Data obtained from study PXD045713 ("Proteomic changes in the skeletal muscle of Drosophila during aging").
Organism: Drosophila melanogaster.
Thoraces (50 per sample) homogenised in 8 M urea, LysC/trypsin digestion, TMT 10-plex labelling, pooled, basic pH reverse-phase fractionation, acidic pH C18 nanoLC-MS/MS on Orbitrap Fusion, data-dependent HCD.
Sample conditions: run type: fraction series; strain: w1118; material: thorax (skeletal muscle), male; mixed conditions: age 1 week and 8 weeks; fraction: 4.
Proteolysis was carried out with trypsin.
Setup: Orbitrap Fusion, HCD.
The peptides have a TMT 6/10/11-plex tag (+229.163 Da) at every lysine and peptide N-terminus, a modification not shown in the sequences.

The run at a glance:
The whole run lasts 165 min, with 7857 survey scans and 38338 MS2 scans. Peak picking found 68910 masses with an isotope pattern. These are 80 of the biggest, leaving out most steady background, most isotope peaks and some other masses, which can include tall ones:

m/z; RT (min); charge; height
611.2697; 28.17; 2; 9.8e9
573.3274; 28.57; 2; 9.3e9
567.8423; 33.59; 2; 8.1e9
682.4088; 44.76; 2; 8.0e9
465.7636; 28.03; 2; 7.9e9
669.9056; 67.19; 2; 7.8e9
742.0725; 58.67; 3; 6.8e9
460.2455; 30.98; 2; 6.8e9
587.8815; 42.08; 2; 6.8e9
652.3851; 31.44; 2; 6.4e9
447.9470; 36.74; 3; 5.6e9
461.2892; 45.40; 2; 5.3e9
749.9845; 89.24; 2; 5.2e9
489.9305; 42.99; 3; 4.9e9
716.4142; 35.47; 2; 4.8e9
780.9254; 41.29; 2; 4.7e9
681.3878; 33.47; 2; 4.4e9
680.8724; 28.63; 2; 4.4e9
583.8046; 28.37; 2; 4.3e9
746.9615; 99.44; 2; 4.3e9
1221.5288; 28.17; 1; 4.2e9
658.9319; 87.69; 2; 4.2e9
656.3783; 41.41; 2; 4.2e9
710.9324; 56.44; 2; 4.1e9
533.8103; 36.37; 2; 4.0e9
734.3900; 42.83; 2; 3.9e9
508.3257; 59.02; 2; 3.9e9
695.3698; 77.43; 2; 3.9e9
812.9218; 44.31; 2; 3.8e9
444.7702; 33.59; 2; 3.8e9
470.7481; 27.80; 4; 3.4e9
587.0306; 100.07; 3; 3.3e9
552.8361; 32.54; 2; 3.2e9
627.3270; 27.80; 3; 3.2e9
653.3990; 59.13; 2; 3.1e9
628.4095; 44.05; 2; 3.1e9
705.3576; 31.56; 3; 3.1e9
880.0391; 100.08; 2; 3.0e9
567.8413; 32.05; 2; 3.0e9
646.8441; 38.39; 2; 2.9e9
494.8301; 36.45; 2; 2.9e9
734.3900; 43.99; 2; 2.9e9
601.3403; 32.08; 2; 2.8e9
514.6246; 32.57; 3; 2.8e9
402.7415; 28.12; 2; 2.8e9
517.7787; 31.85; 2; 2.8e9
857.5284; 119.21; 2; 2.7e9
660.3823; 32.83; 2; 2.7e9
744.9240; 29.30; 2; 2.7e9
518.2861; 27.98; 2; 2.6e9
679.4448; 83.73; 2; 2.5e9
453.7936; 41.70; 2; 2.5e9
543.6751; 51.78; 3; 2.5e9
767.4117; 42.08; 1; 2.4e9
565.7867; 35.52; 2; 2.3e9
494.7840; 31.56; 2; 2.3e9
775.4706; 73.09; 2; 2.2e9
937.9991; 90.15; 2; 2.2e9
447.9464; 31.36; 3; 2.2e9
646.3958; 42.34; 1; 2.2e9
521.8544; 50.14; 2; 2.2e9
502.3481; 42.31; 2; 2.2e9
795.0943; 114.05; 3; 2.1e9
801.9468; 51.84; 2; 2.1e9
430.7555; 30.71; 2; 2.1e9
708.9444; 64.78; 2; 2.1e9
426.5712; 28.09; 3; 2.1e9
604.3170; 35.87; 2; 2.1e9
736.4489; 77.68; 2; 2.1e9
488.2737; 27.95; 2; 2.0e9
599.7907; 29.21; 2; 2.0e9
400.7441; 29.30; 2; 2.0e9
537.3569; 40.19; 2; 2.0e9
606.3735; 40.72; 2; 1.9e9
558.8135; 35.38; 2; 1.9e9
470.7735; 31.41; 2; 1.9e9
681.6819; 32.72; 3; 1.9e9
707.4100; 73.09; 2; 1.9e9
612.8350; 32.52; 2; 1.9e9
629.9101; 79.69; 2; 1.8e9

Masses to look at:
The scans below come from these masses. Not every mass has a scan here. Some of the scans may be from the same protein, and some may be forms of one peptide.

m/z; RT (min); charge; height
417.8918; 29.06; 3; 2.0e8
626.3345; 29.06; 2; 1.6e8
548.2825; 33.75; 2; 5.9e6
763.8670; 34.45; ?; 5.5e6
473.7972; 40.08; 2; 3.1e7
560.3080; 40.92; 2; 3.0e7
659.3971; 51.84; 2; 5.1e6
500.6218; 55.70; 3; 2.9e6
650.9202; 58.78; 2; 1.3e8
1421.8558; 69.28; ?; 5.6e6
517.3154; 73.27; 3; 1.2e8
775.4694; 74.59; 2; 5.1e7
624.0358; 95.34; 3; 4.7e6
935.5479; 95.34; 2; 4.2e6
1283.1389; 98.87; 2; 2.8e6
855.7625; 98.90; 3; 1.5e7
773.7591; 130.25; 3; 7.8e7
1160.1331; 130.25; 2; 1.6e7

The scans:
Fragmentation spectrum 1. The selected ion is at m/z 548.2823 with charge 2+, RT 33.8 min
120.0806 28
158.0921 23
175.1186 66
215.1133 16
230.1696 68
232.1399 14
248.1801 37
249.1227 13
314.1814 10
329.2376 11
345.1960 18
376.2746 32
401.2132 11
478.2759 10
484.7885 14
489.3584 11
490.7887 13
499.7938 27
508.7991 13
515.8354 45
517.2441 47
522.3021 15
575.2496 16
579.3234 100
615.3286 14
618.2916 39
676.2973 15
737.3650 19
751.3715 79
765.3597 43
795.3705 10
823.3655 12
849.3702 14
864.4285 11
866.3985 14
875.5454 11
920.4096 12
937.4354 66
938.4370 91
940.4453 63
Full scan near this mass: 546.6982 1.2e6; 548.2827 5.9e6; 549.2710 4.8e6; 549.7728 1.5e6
Peaks accounted for: 175.1186 -> y1+, 232.1399 -> y2+, 478.2759 -> y4+, 579.3234 -> y5+, 751.3715 -> y7+, 345.1960 -> b1+, 517.2441 -> b3+, 618.2916 -> b4+, 765.3597 -> b5+, 864.4285 -> b6+, 158.0921 -> y1-NH3+, 215.1133 -> y2-NH3+, 314.1814 -> y3-NH3+, 737.3650 -> a5+, 249.1227 -> TF internal, 120.0806 -> imm. F, 230.1696 -> intact tag
Best candidate: DGDTFVGR
Confidence: 99%
Competing matches: none
Source protein: CG7409 (Dmel\CG7409, Q9VSA9)

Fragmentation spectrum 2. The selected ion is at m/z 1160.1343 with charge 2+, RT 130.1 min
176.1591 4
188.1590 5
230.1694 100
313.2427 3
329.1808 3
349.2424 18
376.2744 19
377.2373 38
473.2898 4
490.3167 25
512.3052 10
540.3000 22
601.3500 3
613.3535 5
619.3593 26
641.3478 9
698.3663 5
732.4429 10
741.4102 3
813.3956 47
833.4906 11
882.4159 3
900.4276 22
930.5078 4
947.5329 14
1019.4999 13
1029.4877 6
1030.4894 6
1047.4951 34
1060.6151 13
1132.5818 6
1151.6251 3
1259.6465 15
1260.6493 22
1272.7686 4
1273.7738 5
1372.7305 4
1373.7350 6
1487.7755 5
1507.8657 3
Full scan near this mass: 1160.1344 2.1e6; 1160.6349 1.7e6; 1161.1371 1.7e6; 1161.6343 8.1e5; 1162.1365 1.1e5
Peaks accounted for: 376.2744 -> y1+, 490.3167 -> y2+, 619.3593 -> y3+, 732.4429 -> y4+, 833.4906 -> y5+, 947.5329 -> y6+, 1060.6151 -> y7+, 1272.7686 -> y9+, 377.2373 -> b1+, 540.3000 -> b2+, 641.3478 -> b3+, 698.3663 -> b4+, 813.3956 -> b5+, 900.4276 -> b6+, 1047.4951 -> b7+, 1259.6465 -> b9+, 1372.7305 -> b10+, 473.2898 -> y2-NH3+, 601.3500 -> y3-H2O+, 930.5078 -> y6-NH3+, 882.4159 -> b6-H2O+, 1029.4877 -> b7-H2O+, 349.2424 -> a1+, 512.3052 -> a2+, 613.3535 -> a3+, 1019.4999 -> a7+, 1151.6251 -> p-NH3++, 329.1808 -> LNT internal, 230.1694 -> intact tag, 1030.4894 -> b7-H2O+ iso1, 1260.6493 -> b9+ iso1, 1273.7738 -> y9+ iso1, 1373.7350 -> b10+ iso1
Best candidate: FYTGDSFIVLNTIENK
Confidence: 99%
Competing matches: none
Source protein: Gelsolin (Gel, Q07171)

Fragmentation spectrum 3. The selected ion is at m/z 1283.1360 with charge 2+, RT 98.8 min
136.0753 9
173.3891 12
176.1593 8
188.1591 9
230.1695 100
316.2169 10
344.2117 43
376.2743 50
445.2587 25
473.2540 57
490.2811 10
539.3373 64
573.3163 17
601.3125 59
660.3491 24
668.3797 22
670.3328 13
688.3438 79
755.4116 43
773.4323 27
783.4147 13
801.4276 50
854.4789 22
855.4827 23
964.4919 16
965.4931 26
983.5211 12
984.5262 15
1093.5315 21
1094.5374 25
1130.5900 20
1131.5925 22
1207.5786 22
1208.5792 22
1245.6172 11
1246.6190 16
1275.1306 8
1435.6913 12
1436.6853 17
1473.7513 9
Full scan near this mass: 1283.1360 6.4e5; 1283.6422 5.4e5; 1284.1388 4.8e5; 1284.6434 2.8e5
Peaks accounted for: 376.2743 -> y1+, 539.3373 -> y2+, 668.3797 -> y3+, 755.4116 -> y4+, 854.4789 -> y5+, 983.5211 -> y6+, 1130.5900 -> y7+, 1245.6172 -> y8+, 344.2117 -> b1+, 473.2540 -> b2+, 601.3125 -> b3+, 688.3438 -> b4+, 801.4276 -> b5+, 964.4919 -> b6+, 1093.5315 -> b7+, 1207.5786 -> b8+, 1435.6913 -> b10+, 670.3328 -> b4-H2O+, 783.4147 -> b5-H2O+, 316.2169 -> a1+, 445.2587 -> a2+, 573.3163 -> a3+, 660.3491 -> a4+, 773.4323 -> a5+, 136.0753 -> imm. Y, 230.1695 -> intact tag, 855.4827 -> y5+ iso1, 1094.5374 -> b7+ iso1, 1131.5925 -> y7+ iso1, 1208.5792 -> b8+ iso1, 1246.6190 -> y8+ iso1, 1436.6853 -> b10+ iso1
Best candidate: NEQSIYENIDFEVSEYK
Confidence: 99%
Competing matches: none
Source protein: Carnosine dipeptidase 2, isoform A (Cndp2, Q8MT58)

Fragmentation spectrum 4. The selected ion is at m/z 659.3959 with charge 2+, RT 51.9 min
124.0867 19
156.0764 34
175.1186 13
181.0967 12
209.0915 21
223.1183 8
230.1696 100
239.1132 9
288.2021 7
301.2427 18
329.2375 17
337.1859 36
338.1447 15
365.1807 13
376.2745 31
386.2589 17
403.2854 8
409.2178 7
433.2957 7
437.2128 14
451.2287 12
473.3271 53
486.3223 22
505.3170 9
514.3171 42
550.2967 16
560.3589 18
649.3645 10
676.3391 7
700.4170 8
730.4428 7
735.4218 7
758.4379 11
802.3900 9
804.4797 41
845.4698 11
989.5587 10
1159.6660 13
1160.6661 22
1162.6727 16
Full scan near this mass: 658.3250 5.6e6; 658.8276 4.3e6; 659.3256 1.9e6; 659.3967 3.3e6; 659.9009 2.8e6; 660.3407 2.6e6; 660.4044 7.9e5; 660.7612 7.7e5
Peaks accounted for: 376.2745 -> y1+, 473.3271 -> y2+, 560.3589 -> y3+, 804.4797 -> y5+, 989.5587 -> y7+, 329.2375 -> b1+, 386.2589 -> b2+, 514.3171 -> b3+, 758.4379 -> b5+, 845.4698 -> b6+, 301.2427 -> a1+, 486.3223 -> a3+, 730.4428 -> a5+, 230.1696 -> intact tag
Best candidate: VGQPFSPK
Confidence: 99%
Competing matches: none
Source protein: Ankyrin repeat and LEM domain-containing protein 2 homolog (Ankle2, Q8MQX9)

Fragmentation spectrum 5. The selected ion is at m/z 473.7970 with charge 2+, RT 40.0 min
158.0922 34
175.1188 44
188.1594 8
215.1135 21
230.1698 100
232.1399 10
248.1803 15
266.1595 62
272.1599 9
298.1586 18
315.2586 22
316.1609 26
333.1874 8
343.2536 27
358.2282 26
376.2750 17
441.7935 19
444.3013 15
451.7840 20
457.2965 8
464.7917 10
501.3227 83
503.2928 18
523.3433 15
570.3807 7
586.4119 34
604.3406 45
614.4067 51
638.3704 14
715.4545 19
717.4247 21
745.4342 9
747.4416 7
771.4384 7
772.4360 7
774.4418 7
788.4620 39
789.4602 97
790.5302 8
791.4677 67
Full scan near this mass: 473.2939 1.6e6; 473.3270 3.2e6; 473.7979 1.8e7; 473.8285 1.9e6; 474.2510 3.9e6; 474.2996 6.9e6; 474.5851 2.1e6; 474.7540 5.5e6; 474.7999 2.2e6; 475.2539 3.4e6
Peaks accounted for: 175.1188 -> y1+, 232.1399 -> y2+, 333.1874 -> y3+, 503.2928 -> y5+, 604.3406 -> y6+, 343.2536 -> b1+, 444.3013 -> b2+, 501.3227 -> b3+, 614.4067 -> b4+, 715.4545 -> b5+, 158.0922 -> y1-NH3+, 215.1135 -> y2-NH3+, 316.1609 -> y3-NH3+, 315.2586 -> a1+, 586.4119 -> a4+, 464.7917 -> p-H2O++, 272.1599 -> TGI internal, 230.1698 -> intact tag
Best candidate: LTGITGR
Confidence: 99%
Competing matches: none
Source protein: Innexin inx2 (Inx2, Q9V427)

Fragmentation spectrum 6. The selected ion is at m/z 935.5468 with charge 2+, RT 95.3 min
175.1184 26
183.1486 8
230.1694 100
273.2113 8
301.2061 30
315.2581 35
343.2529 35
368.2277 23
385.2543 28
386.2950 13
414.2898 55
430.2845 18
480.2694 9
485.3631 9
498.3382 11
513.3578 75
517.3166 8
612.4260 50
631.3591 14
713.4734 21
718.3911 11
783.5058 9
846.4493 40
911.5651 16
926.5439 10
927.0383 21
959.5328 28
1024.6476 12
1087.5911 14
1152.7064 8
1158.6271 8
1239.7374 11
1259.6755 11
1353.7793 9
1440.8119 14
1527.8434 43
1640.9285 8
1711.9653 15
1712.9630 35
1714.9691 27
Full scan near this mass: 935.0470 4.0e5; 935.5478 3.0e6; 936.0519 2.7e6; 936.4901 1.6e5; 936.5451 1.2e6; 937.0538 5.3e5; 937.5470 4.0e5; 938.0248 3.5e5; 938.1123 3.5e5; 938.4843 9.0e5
Peaks accounted for: 175.1184 -> y1+, 385.2543 -> y3+, 498.3382 -> y4+, 783.5058 -> y7+, 911.5651 -> y8+, 1024.6476 -> y9+, 1152.7064 -> y10+, 1239.7374 -> y11+, 1353.7793 -> y12+, 1440.8119 -> y13+, 1527.8434 -> y14+, 343.2529 -> b1+, 430.2845 -> b2+, 517.3166 -> b3+, 631.3591 -> b4+, 718.3911 -> b5+, 846.4493 -> b6+, 959.5328 -> b7+, 1087.5911 -> b8+, 1158.6271 -> b9+, 1259.6755 -> b10+, 368.2277 -> y3-NH3+, 315.2581 -> a1+, 926.5439 -> p-H2O++, 927.0383 -> p-NH3++, 230.1694 -> intact tag
Best candidate: ISSNSQIQATLLPIR
Confidence: 99%
Competing matches: none
Source protein: GMP synthase (glutamine-hydrolyzing) (bur, Q8WSN4)

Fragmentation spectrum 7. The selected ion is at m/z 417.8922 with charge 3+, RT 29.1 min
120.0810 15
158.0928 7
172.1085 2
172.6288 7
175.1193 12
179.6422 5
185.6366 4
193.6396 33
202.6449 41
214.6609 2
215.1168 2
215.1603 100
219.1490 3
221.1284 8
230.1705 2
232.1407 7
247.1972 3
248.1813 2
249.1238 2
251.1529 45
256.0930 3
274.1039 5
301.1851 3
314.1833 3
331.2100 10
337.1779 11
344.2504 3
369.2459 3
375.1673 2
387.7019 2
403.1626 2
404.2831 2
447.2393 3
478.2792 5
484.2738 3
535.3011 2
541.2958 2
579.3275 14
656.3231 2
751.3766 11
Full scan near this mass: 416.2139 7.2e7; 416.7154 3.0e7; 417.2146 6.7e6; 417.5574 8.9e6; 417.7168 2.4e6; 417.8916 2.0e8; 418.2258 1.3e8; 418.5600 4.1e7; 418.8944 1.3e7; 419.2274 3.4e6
Relative to scan 1, the neutral mass is about 156.10 Da heavier. Recurring here: that scan's y1+, y2+, y4+, y5+ and y7+.
Peaks accounted for: 175.1193 -> y1+, 232.1407 -> y2+, 331.2100 -> y3+, 478.2792 -> y4+, 579.3275 -> y5+, 751.3766 -> y7+, 193.6396 -> b1++, 251.1529 -> b2++, 337.1779 -> b4++, 387.7019 -> b5++, 158.0928 -> y1-NH3+, 215.1168 -> y2-NH3+, 314.1833 -> y3-NH3+, 484.2738 -> b2-NH3+, 541.2958 -> b3-NH3+, 656.3231 -> b4-NH3+, 221.1284 -> TF-CO internal, 249.1238 -> TF internal, 256.0930 -> GDT-H2O internal, 274.1039 -> GDT internal, 120.0810 -> imm. F, 230.1705 -> intact tag
Best candidate: RDGDTFVGR
Confidence: 99%
Competing matches: none
Source protein: CG7409 (Dmel\CG7409, Q9VSA9)

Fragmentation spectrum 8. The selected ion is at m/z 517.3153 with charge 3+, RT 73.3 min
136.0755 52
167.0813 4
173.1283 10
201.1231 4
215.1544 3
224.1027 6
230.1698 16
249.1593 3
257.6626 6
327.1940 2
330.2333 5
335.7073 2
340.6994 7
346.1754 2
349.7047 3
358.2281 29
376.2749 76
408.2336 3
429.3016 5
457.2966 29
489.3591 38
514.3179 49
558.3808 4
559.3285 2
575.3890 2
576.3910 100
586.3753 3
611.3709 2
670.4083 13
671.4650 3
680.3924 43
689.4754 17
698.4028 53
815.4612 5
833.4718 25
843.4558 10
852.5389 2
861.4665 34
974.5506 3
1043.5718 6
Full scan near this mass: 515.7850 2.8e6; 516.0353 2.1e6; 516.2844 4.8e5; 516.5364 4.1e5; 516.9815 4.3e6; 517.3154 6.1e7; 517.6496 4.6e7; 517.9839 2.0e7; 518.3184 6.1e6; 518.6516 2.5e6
Peaks accounted for: 376.2749 -> y1+, 489.3591 -> y2+, 576.3910 -> y3+, 689.4754 -> y4+, 852.5389 -> y5+, 358.2281 -> b1+, 457.2966 -> b2+, 514.3179 -> b3+, 611.3709 -> b4+, 698.4028 -> b5+, 861.4665 -> b6+, 974.5506 -> b7+, 558.3808 -> y3-H2O+, 671.4650 -> y4-H2O+, 680.3924 -> b5-H2O+, 843.4558 -> b6-H2O+, 1043.5718 -> b8-H2O+, 330.2333 -> a1+, 429.3016 -> a2+, 670.4083 -> a5+, 833.4718 -> a6+, 173.1283 -> LS-CO internal, 201.1231 -> LS internal, 136.0755 -> imm. Y, 230.1698 -> intact tag
Best candidate: QVGPSYLSIK
Confidence: 99%
Competing matches: none
Source protein: CG7409 (Dmel\CG7409, Q9VSA9)

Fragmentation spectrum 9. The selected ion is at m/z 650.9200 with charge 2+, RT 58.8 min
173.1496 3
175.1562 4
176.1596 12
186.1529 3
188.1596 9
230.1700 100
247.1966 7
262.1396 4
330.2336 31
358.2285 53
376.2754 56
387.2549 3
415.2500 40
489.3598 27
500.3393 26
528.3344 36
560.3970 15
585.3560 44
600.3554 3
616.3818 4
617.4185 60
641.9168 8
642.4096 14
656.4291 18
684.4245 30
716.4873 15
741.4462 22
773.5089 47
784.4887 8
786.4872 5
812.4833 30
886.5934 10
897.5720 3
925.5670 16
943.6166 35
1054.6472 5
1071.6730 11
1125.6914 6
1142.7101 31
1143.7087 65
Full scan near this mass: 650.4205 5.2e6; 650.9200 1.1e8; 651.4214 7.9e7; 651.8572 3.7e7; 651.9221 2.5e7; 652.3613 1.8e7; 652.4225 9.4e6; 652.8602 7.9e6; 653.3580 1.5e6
Peaks accounted for: 376.2754 -> y1+, 489.3598 -> y2+, 560.3970 -> y3+, 617.4185 -> y4+, 716.4873 -> y5+, 773.5089 -> y6+, 387.2549 -> y6++, 886.5934 -> y7+, 943.6166 -> y8+, 358.2285 -> b1+, 415.2500 -> b2+, 528.3344 -> b3+, 585.3560 -> b4+, 684.4245 -> b5+, 741.4462 -> b6+, 812.4833 -> b7+, 925.5670 -> b8+, 330.2336 -> a1+, 500.3393 -> a3+, 656.4291 -> a5+, 784.4887 -> a7+, 897.5720 -> a8+, 641.9168 -> p-H2O++, 642.4096 -> p-NH3++, 230.1700 -> intact tag
Best candidate: QGLGVGALK
Confidence: 99%
Competing matches: none
Source protein: NAD(P)H oxidoreductase RTN4IP1, mitochondrial (Rtn4ip1, Q8IPZ3)

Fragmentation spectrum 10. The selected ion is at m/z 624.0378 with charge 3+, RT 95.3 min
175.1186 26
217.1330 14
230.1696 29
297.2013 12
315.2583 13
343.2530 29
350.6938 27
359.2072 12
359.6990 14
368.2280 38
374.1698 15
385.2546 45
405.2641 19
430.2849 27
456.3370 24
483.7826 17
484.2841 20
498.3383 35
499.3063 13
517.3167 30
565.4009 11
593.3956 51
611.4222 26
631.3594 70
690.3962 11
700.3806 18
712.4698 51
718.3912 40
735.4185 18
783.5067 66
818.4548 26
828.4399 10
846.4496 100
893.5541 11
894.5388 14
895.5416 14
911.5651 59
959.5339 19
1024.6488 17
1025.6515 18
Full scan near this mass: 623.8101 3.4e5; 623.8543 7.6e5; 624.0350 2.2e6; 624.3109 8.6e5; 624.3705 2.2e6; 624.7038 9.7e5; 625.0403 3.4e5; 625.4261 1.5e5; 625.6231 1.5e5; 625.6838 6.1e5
The same neutral mass as scan 6, at another charge and at about the same time. Shared peaks include that scan's b6+, b7+, y1+, y3+, y4+, y7+, y8+ and y9+.
Peaks accounted for: 175.1186 -> y1+, 385.2546 -> y3+, 498.3383 -> y4+, 611.4222 -> y5+, 712.4698 -> y6+, 783.5067 -> y7+, 911.5651 -> y8+, 1024.6488 -> y9+, 343.2530 -> b1+, 430.2849 -> b2+, 517.3167 -> b3+, 631.3594 -> b4+, 718.3912 -> b5+, 846.4496 -> b6+, 959.5339 -> b7+, 368.2280 -> y3-NH3+, 893.5541 -> y8-H2O+, 894.5388 -> y8-NH3+, 499.3063 -> b3-H2O+, 700.3806 -> b5-H2O+, 828.4399 -> b6-H2O+, 315.2583 -> a1+, 690.3962 -> a5+, 818.4548 -> a6+, 230.1696 -> intact tag, 895.5416 -> y8-NH3+ iso1, 1025.6515 -> y9+ iso1
Best candidate: ISSNSQIQATLLPIR
Confidence: 99%
Competing matches: none
Source protein: GMP synthase (glutamine-hydrolyzing) (bur, Q8WSN4)

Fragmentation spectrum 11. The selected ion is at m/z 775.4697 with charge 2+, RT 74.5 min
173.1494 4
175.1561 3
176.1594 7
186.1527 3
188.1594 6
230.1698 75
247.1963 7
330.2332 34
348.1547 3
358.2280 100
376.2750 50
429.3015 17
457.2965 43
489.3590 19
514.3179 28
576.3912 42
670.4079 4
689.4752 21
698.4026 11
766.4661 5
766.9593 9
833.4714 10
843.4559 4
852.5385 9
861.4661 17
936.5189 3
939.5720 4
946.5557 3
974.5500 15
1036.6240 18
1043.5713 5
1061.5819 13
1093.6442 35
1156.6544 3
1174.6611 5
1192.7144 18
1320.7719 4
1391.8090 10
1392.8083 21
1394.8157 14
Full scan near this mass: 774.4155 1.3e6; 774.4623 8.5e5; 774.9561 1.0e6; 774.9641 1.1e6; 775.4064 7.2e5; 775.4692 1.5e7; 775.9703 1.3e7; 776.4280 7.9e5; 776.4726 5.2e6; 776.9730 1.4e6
Same neutral mass as scan 8, in a different charge state. Recurring here: that scan's b5+, b6+, b7+, y1+, y2+, y3+, y4+ and y5+.
Peaks accounted for: 376.2750 -> y1+, 489.3590 -> y2+, 576.3912 -> y3+, 689.4752 -> y4+, 852.5385 -> y5+, 939.5720 -> y6+, 1036.6240 -> y7+, 1093.6442 -> y8+, 1192.7144 -> y9+, 358.2280 -> b1+, 457.2965 -> b2+, 514.3179 -> b3+, 698.4026 -> b5+, 861.4661 -> b6+, 974.5500 -> b7+, 1061.5819 -> b8+, 1174.6611 -> b9+, 843.4559 -> b6-H2O+, 1043.5713 -> b8-H2O+, 1156.6544 -> b9-H2O+, 330.2332 -> a1+, 429.3015 -> a2+, 670.4079 -> a5+, 833.4714 -> a6+, 946.5557 -> a7+, 766.4661 -> p-H2O++, 766.9593 -> p-NH3++, 348.1547 -> PSY internal, 230.1698 -> intact tag
Best candidate: QVGPSYLSIK
Confidence: 99%
Competing matches: none
Source protein: CG7409 (Dmel\CG7409, Q9VSA9)

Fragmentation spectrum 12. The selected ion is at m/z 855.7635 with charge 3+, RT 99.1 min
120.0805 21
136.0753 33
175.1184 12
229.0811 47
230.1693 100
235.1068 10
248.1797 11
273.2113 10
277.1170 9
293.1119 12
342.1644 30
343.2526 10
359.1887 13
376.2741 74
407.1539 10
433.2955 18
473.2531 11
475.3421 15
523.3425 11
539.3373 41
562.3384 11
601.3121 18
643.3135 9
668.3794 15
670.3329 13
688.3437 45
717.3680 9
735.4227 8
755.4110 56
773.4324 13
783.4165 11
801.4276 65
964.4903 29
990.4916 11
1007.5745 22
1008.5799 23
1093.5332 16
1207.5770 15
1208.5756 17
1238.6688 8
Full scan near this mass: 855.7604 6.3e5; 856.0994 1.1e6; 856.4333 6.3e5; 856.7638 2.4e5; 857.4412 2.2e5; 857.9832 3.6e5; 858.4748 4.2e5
The same neutral mass as scan 3, at another charge and at about the same time. The peaks in common include scan 3's b5+, b6+, b7+, b8+, y1+, y2+, y3+ and y4+.
Peaks accounted for: 376.2741 -> y1+, 539.3373 -> y2+, 668.3794 -> y3+, 755.4110 -> y4+, 473.2531 -> b2+, 601.3121 -> b3+, 688.3437 -> b4+, 801.4276 -> b5+, 964.4903 -> b6+, 1093.5332 -> b7+, 1207.5770 -> b8+, 670.3329 -> b4-H2O+, 783.4165 -> b5-H2O+, 773.4324 -> a5+, 277.1170 -> FE internal, 293.1119 -> YE internal, 407.1539 -> YEN internal, 120.0805 -> imm. F, 136.0753 -> imm. Y, 230.1693 -> intact tag, 1208.5756 -> b8+ iso1
Best candidate: NEQSIYENIDFEVSEYK
Confidence: 99%
Competing matches: none
Source protein: Carnosine dipeptidase 2, isoform A (Cndp2, Q8MT58)

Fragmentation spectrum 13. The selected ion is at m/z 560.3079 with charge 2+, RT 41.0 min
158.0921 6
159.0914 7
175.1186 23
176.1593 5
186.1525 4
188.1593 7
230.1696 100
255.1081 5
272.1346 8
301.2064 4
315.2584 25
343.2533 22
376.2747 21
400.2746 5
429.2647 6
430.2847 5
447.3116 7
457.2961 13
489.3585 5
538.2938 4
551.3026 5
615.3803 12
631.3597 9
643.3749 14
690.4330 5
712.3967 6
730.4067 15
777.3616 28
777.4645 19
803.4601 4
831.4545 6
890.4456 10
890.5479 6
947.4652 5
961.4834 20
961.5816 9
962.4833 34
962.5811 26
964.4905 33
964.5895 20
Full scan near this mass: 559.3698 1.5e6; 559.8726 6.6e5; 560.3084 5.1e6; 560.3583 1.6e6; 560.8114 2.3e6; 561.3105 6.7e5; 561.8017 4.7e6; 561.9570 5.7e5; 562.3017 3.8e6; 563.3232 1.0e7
Peaks accounted for: 175.1186 -> y1+, 777.3616 -> y7+, 343.2533 -> b1+, 400.2746 -> b2+, 457.2961 -> b3+, 643.3749 -> b4+, 730.4067 -> b5+, 831.4545 -> b6+, 158.0921 -> y1-NH3+, 272.1346 -> y2-NH3+, 712.3967 -> b5-H2O+, 315.2584 -> a1+, 615.3803 -> a4+, 803.4601 -> a6+, 551.3026 -> p-H2O++, 159.0914 -> imm. W, 230.1696 -> intact tag
Best candidate: IGGWSTNR
Confidence: 99%
Competing matches: none
Source protein: GMP synthase (glutamine-hydrolyzing) (bur, Q8WSN4)

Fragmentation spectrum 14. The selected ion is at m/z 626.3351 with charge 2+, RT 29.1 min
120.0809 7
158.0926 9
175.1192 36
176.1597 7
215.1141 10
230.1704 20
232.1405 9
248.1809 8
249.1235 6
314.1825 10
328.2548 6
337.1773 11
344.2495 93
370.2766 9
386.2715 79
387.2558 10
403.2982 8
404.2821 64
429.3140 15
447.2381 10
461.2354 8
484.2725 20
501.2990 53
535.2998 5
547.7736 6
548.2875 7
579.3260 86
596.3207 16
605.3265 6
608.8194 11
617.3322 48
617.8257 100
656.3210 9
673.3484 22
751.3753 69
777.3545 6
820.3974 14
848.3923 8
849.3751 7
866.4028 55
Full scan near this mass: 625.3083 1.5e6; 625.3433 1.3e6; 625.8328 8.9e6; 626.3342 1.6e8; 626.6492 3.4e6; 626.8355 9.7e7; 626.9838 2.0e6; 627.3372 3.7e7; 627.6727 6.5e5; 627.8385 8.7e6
The same neutral mass as scan 7, in a different charge state and at about the same time. Shared peaks include that scan's b4++, y1+, y2+, y5+ and y7+.
Peaks accounted for: 175.1192 -> y1+, 232.1405 -> y2+, 579.3260 -> y5+, 751.3753 -> y7+, 866.4028 -> y8+, 386.2715 -> b1+, 501.2990 -> b2+, 673.3484 -> b4+, 337.1773 -> b4++, 461.2354 -> b6++, 158.0926 -> y1-NH3+, 215.1141 -> y2-NH3+, 314.1825 -> y3-NH3+, 848.3923 -> y8-H2O+, 849.3751 -> y8-NH3+, 484.2725 -> b2-NH3+, 656.3210 -> b4-NH3+, 617.3322 -> p-H2O++, 617.8257 -> p-NH3++, 249.1235 -> TF internal, 120.0809 -> imm. F, 230.1704 -> intact tag
Best candidate: RDGDTFVGR
Confidence: 99%
Competing matches: none
Source protein: CG7409 (Dmel\CG7409, Q9VSA9)

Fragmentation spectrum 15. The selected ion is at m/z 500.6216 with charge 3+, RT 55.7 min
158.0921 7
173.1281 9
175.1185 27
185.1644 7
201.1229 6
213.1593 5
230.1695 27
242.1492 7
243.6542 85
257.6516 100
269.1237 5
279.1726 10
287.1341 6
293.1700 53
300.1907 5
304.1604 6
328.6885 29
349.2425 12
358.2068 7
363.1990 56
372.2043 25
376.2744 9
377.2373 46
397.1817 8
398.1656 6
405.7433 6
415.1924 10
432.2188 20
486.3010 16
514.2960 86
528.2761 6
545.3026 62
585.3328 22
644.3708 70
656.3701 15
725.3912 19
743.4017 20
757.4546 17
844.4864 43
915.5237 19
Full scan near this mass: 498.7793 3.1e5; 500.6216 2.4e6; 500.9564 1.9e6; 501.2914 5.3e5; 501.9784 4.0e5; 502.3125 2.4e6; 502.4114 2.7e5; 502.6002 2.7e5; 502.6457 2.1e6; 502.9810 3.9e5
Peaks accounted for: 175.1185 -> y1+, 304.1604 -> y2+, 432.2188 -> y3+, 545.3026 -> y4+, 644.3708 -> y5+, 757.4546 -> y6+, 844.4864 -> y7+, 915.5237 -> y8+, 377.2373 -> b1+, 514.2960 -> b2+, 257.6516 -> b2++, 585.3328 -> b3+, 293.1700 -> b3++, 656.3701 -> b4+, 328.6885 -> b4++, 743.4017 -> b5+, 372.2043 -> b5++, 158.0921 -> y1-NH3+, 287.1341 -> y2-NH3+, 415.1924 -> y3-NH3+, 528.2761 -> y4-NH3+, 725.3912 -> b5-H2O+, 363.1990 -> b5-H2O++, 349.2425 -> a1+, 486.3010 -> a2+, 173.1281 -> SI-CO internal, 185.1644 -> IV-CO internal, 201.1229 -> SI internal, 213.1593 -> IV internal, 242.1492 -> LQ internal, 300.1907 -> SIV internal, 230.1695 -> intact tag
Best candidate: FHAASIVLQER
Confidence: 99%
Competing matches: none
Source protein: Uncharacterized protein, isoform A (Dmel\CG33301, Q9VL46)

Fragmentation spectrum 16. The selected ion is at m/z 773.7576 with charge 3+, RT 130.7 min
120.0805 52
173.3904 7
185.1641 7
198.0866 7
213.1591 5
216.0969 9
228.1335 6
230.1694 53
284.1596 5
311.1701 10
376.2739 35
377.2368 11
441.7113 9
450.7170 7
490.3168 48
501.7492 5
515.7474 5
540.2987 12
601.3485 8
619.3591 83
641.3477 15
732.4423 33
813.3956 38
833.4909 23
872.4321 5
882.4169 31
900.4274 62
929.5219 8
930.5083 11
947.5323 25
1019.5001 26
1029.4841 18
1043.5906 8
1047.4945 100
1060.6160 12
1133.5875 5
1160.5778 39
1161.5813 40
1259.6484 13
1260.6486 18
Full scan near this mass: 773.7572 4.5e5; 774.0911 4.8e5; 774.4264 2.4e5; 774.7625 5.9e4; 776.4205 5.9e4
Same neutral mass as scan 2, at another charge. Shared peaks include scan 2's b9+, y1+, y2+, y3+, y4+, y5+, y6+ and y7+.
Peaks accounted for: 376.2739 -> y1+, 490.3168 -> y2+, 619.3591 -> y3+, 732.4423 -> y4+, 833.4909 -> y5+, 947.5323 -> y6+, 1060.6160 -> y7+, 377.2368 -> b1+, 540.2987 -> b2+, 641.3477 -> b3+, 813.3956 -> b5+, 900.4274 -> b6+, 1047.4945 -> b7+, 1160.5778 -> b8+, 1259.6484 -> b9+, 601.3485 -> y3-H2O+, 929.5219 -> y6-H2O+, 930.5083 -> y6-NH3+, 1043.5906 -> y7-NH3+, 882.4169 -> b6-H2O+, 1029.4841 -> b7-H2O+, 872.4321 -> a6+, 1019.5001 -> a7+, 185.1641 -> IV-CO internal, 198.0866 -> NT-H2O internal, 213.1591 -> IV internal, 216.0969 -> NT internal, 228.1335 -> LN internal, 120.0805 -> imm. F, 230.1694 -> intact tag, 1161.5813 -> b8+ iso1, 1260.6486 -> b9+ iso1
Best candidate: FYTGDSFIVLNTIENK
Confidence: 99%
Competing matches: none
Source protein: Gelsolin (Gel, Q07171)

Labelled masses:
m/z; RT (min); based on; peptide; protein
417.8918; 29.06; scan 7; RDGDTFVGR; CG7409 (Q9VSA9)
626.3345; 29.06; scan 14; RDGDTFVGR; CG7409 (Q9VSA9)
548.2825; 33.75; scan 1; DGDTFVGR; CG7409 (Q9VSA9)
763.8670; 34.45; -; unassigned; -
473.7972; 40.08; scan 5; LTGITGR; Inx2
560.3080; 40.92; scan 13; IGGWSTNR; bur
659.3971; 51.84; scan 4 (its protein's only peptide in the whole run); VGQPFSPK; Ankle2 (rests on one peptide)
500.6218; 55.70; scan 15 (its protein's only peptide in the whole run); FHAASIVLQER; Uncharacterized protein, isoform A (Q9VL46) (rests on one peptide)
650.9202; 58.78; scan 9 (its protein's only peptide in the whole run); QGLGVGALK; Rtn4ip1 (rests on one peptide)
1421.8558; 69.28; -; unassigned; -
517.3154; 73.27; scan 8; QVGPSYLSIK; CG7409 (Q9VSA9)
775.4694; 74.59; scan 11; QVGPSYLSIK; CG7409 (Q9VSA9)
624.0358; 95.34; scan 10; ISSNSQIQATLLPIR; bur
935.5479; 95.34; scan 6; ISSNSQIQATLLPIR; bur
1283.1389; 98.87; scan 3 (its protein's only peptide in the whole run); NEQSIYENIDFEVSEYK; Cndp2 (rests on one peptide)
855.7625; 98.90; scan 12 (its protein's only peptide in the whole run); NEQSIYENIDFEVSEYK; Cndp2 (rests on one peptide)
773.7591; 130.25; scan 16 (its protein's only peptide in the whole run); FYTGDSFIVLNTIENK; Gel (rests on one peptide)
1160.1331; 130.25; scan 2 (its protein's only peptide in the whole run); FYTGDSFIVLNTIENK; Gel (rests on one peptide)

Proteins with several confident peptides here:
- Scans 1, 7, 8, 11 and 14: 3 peptides of CG7409 (Dmel\CG7409, Q9VSA9). These scans cover residues 91-99 and 144-153 of its 154 residues.
- Scans 6, 10 and 13: 2 peptides of GMP synthase (glutamine-hydrolyzing) (bur, Q8WSN4). These scans cover residues 157-164 and 490-504 of its 720 residues.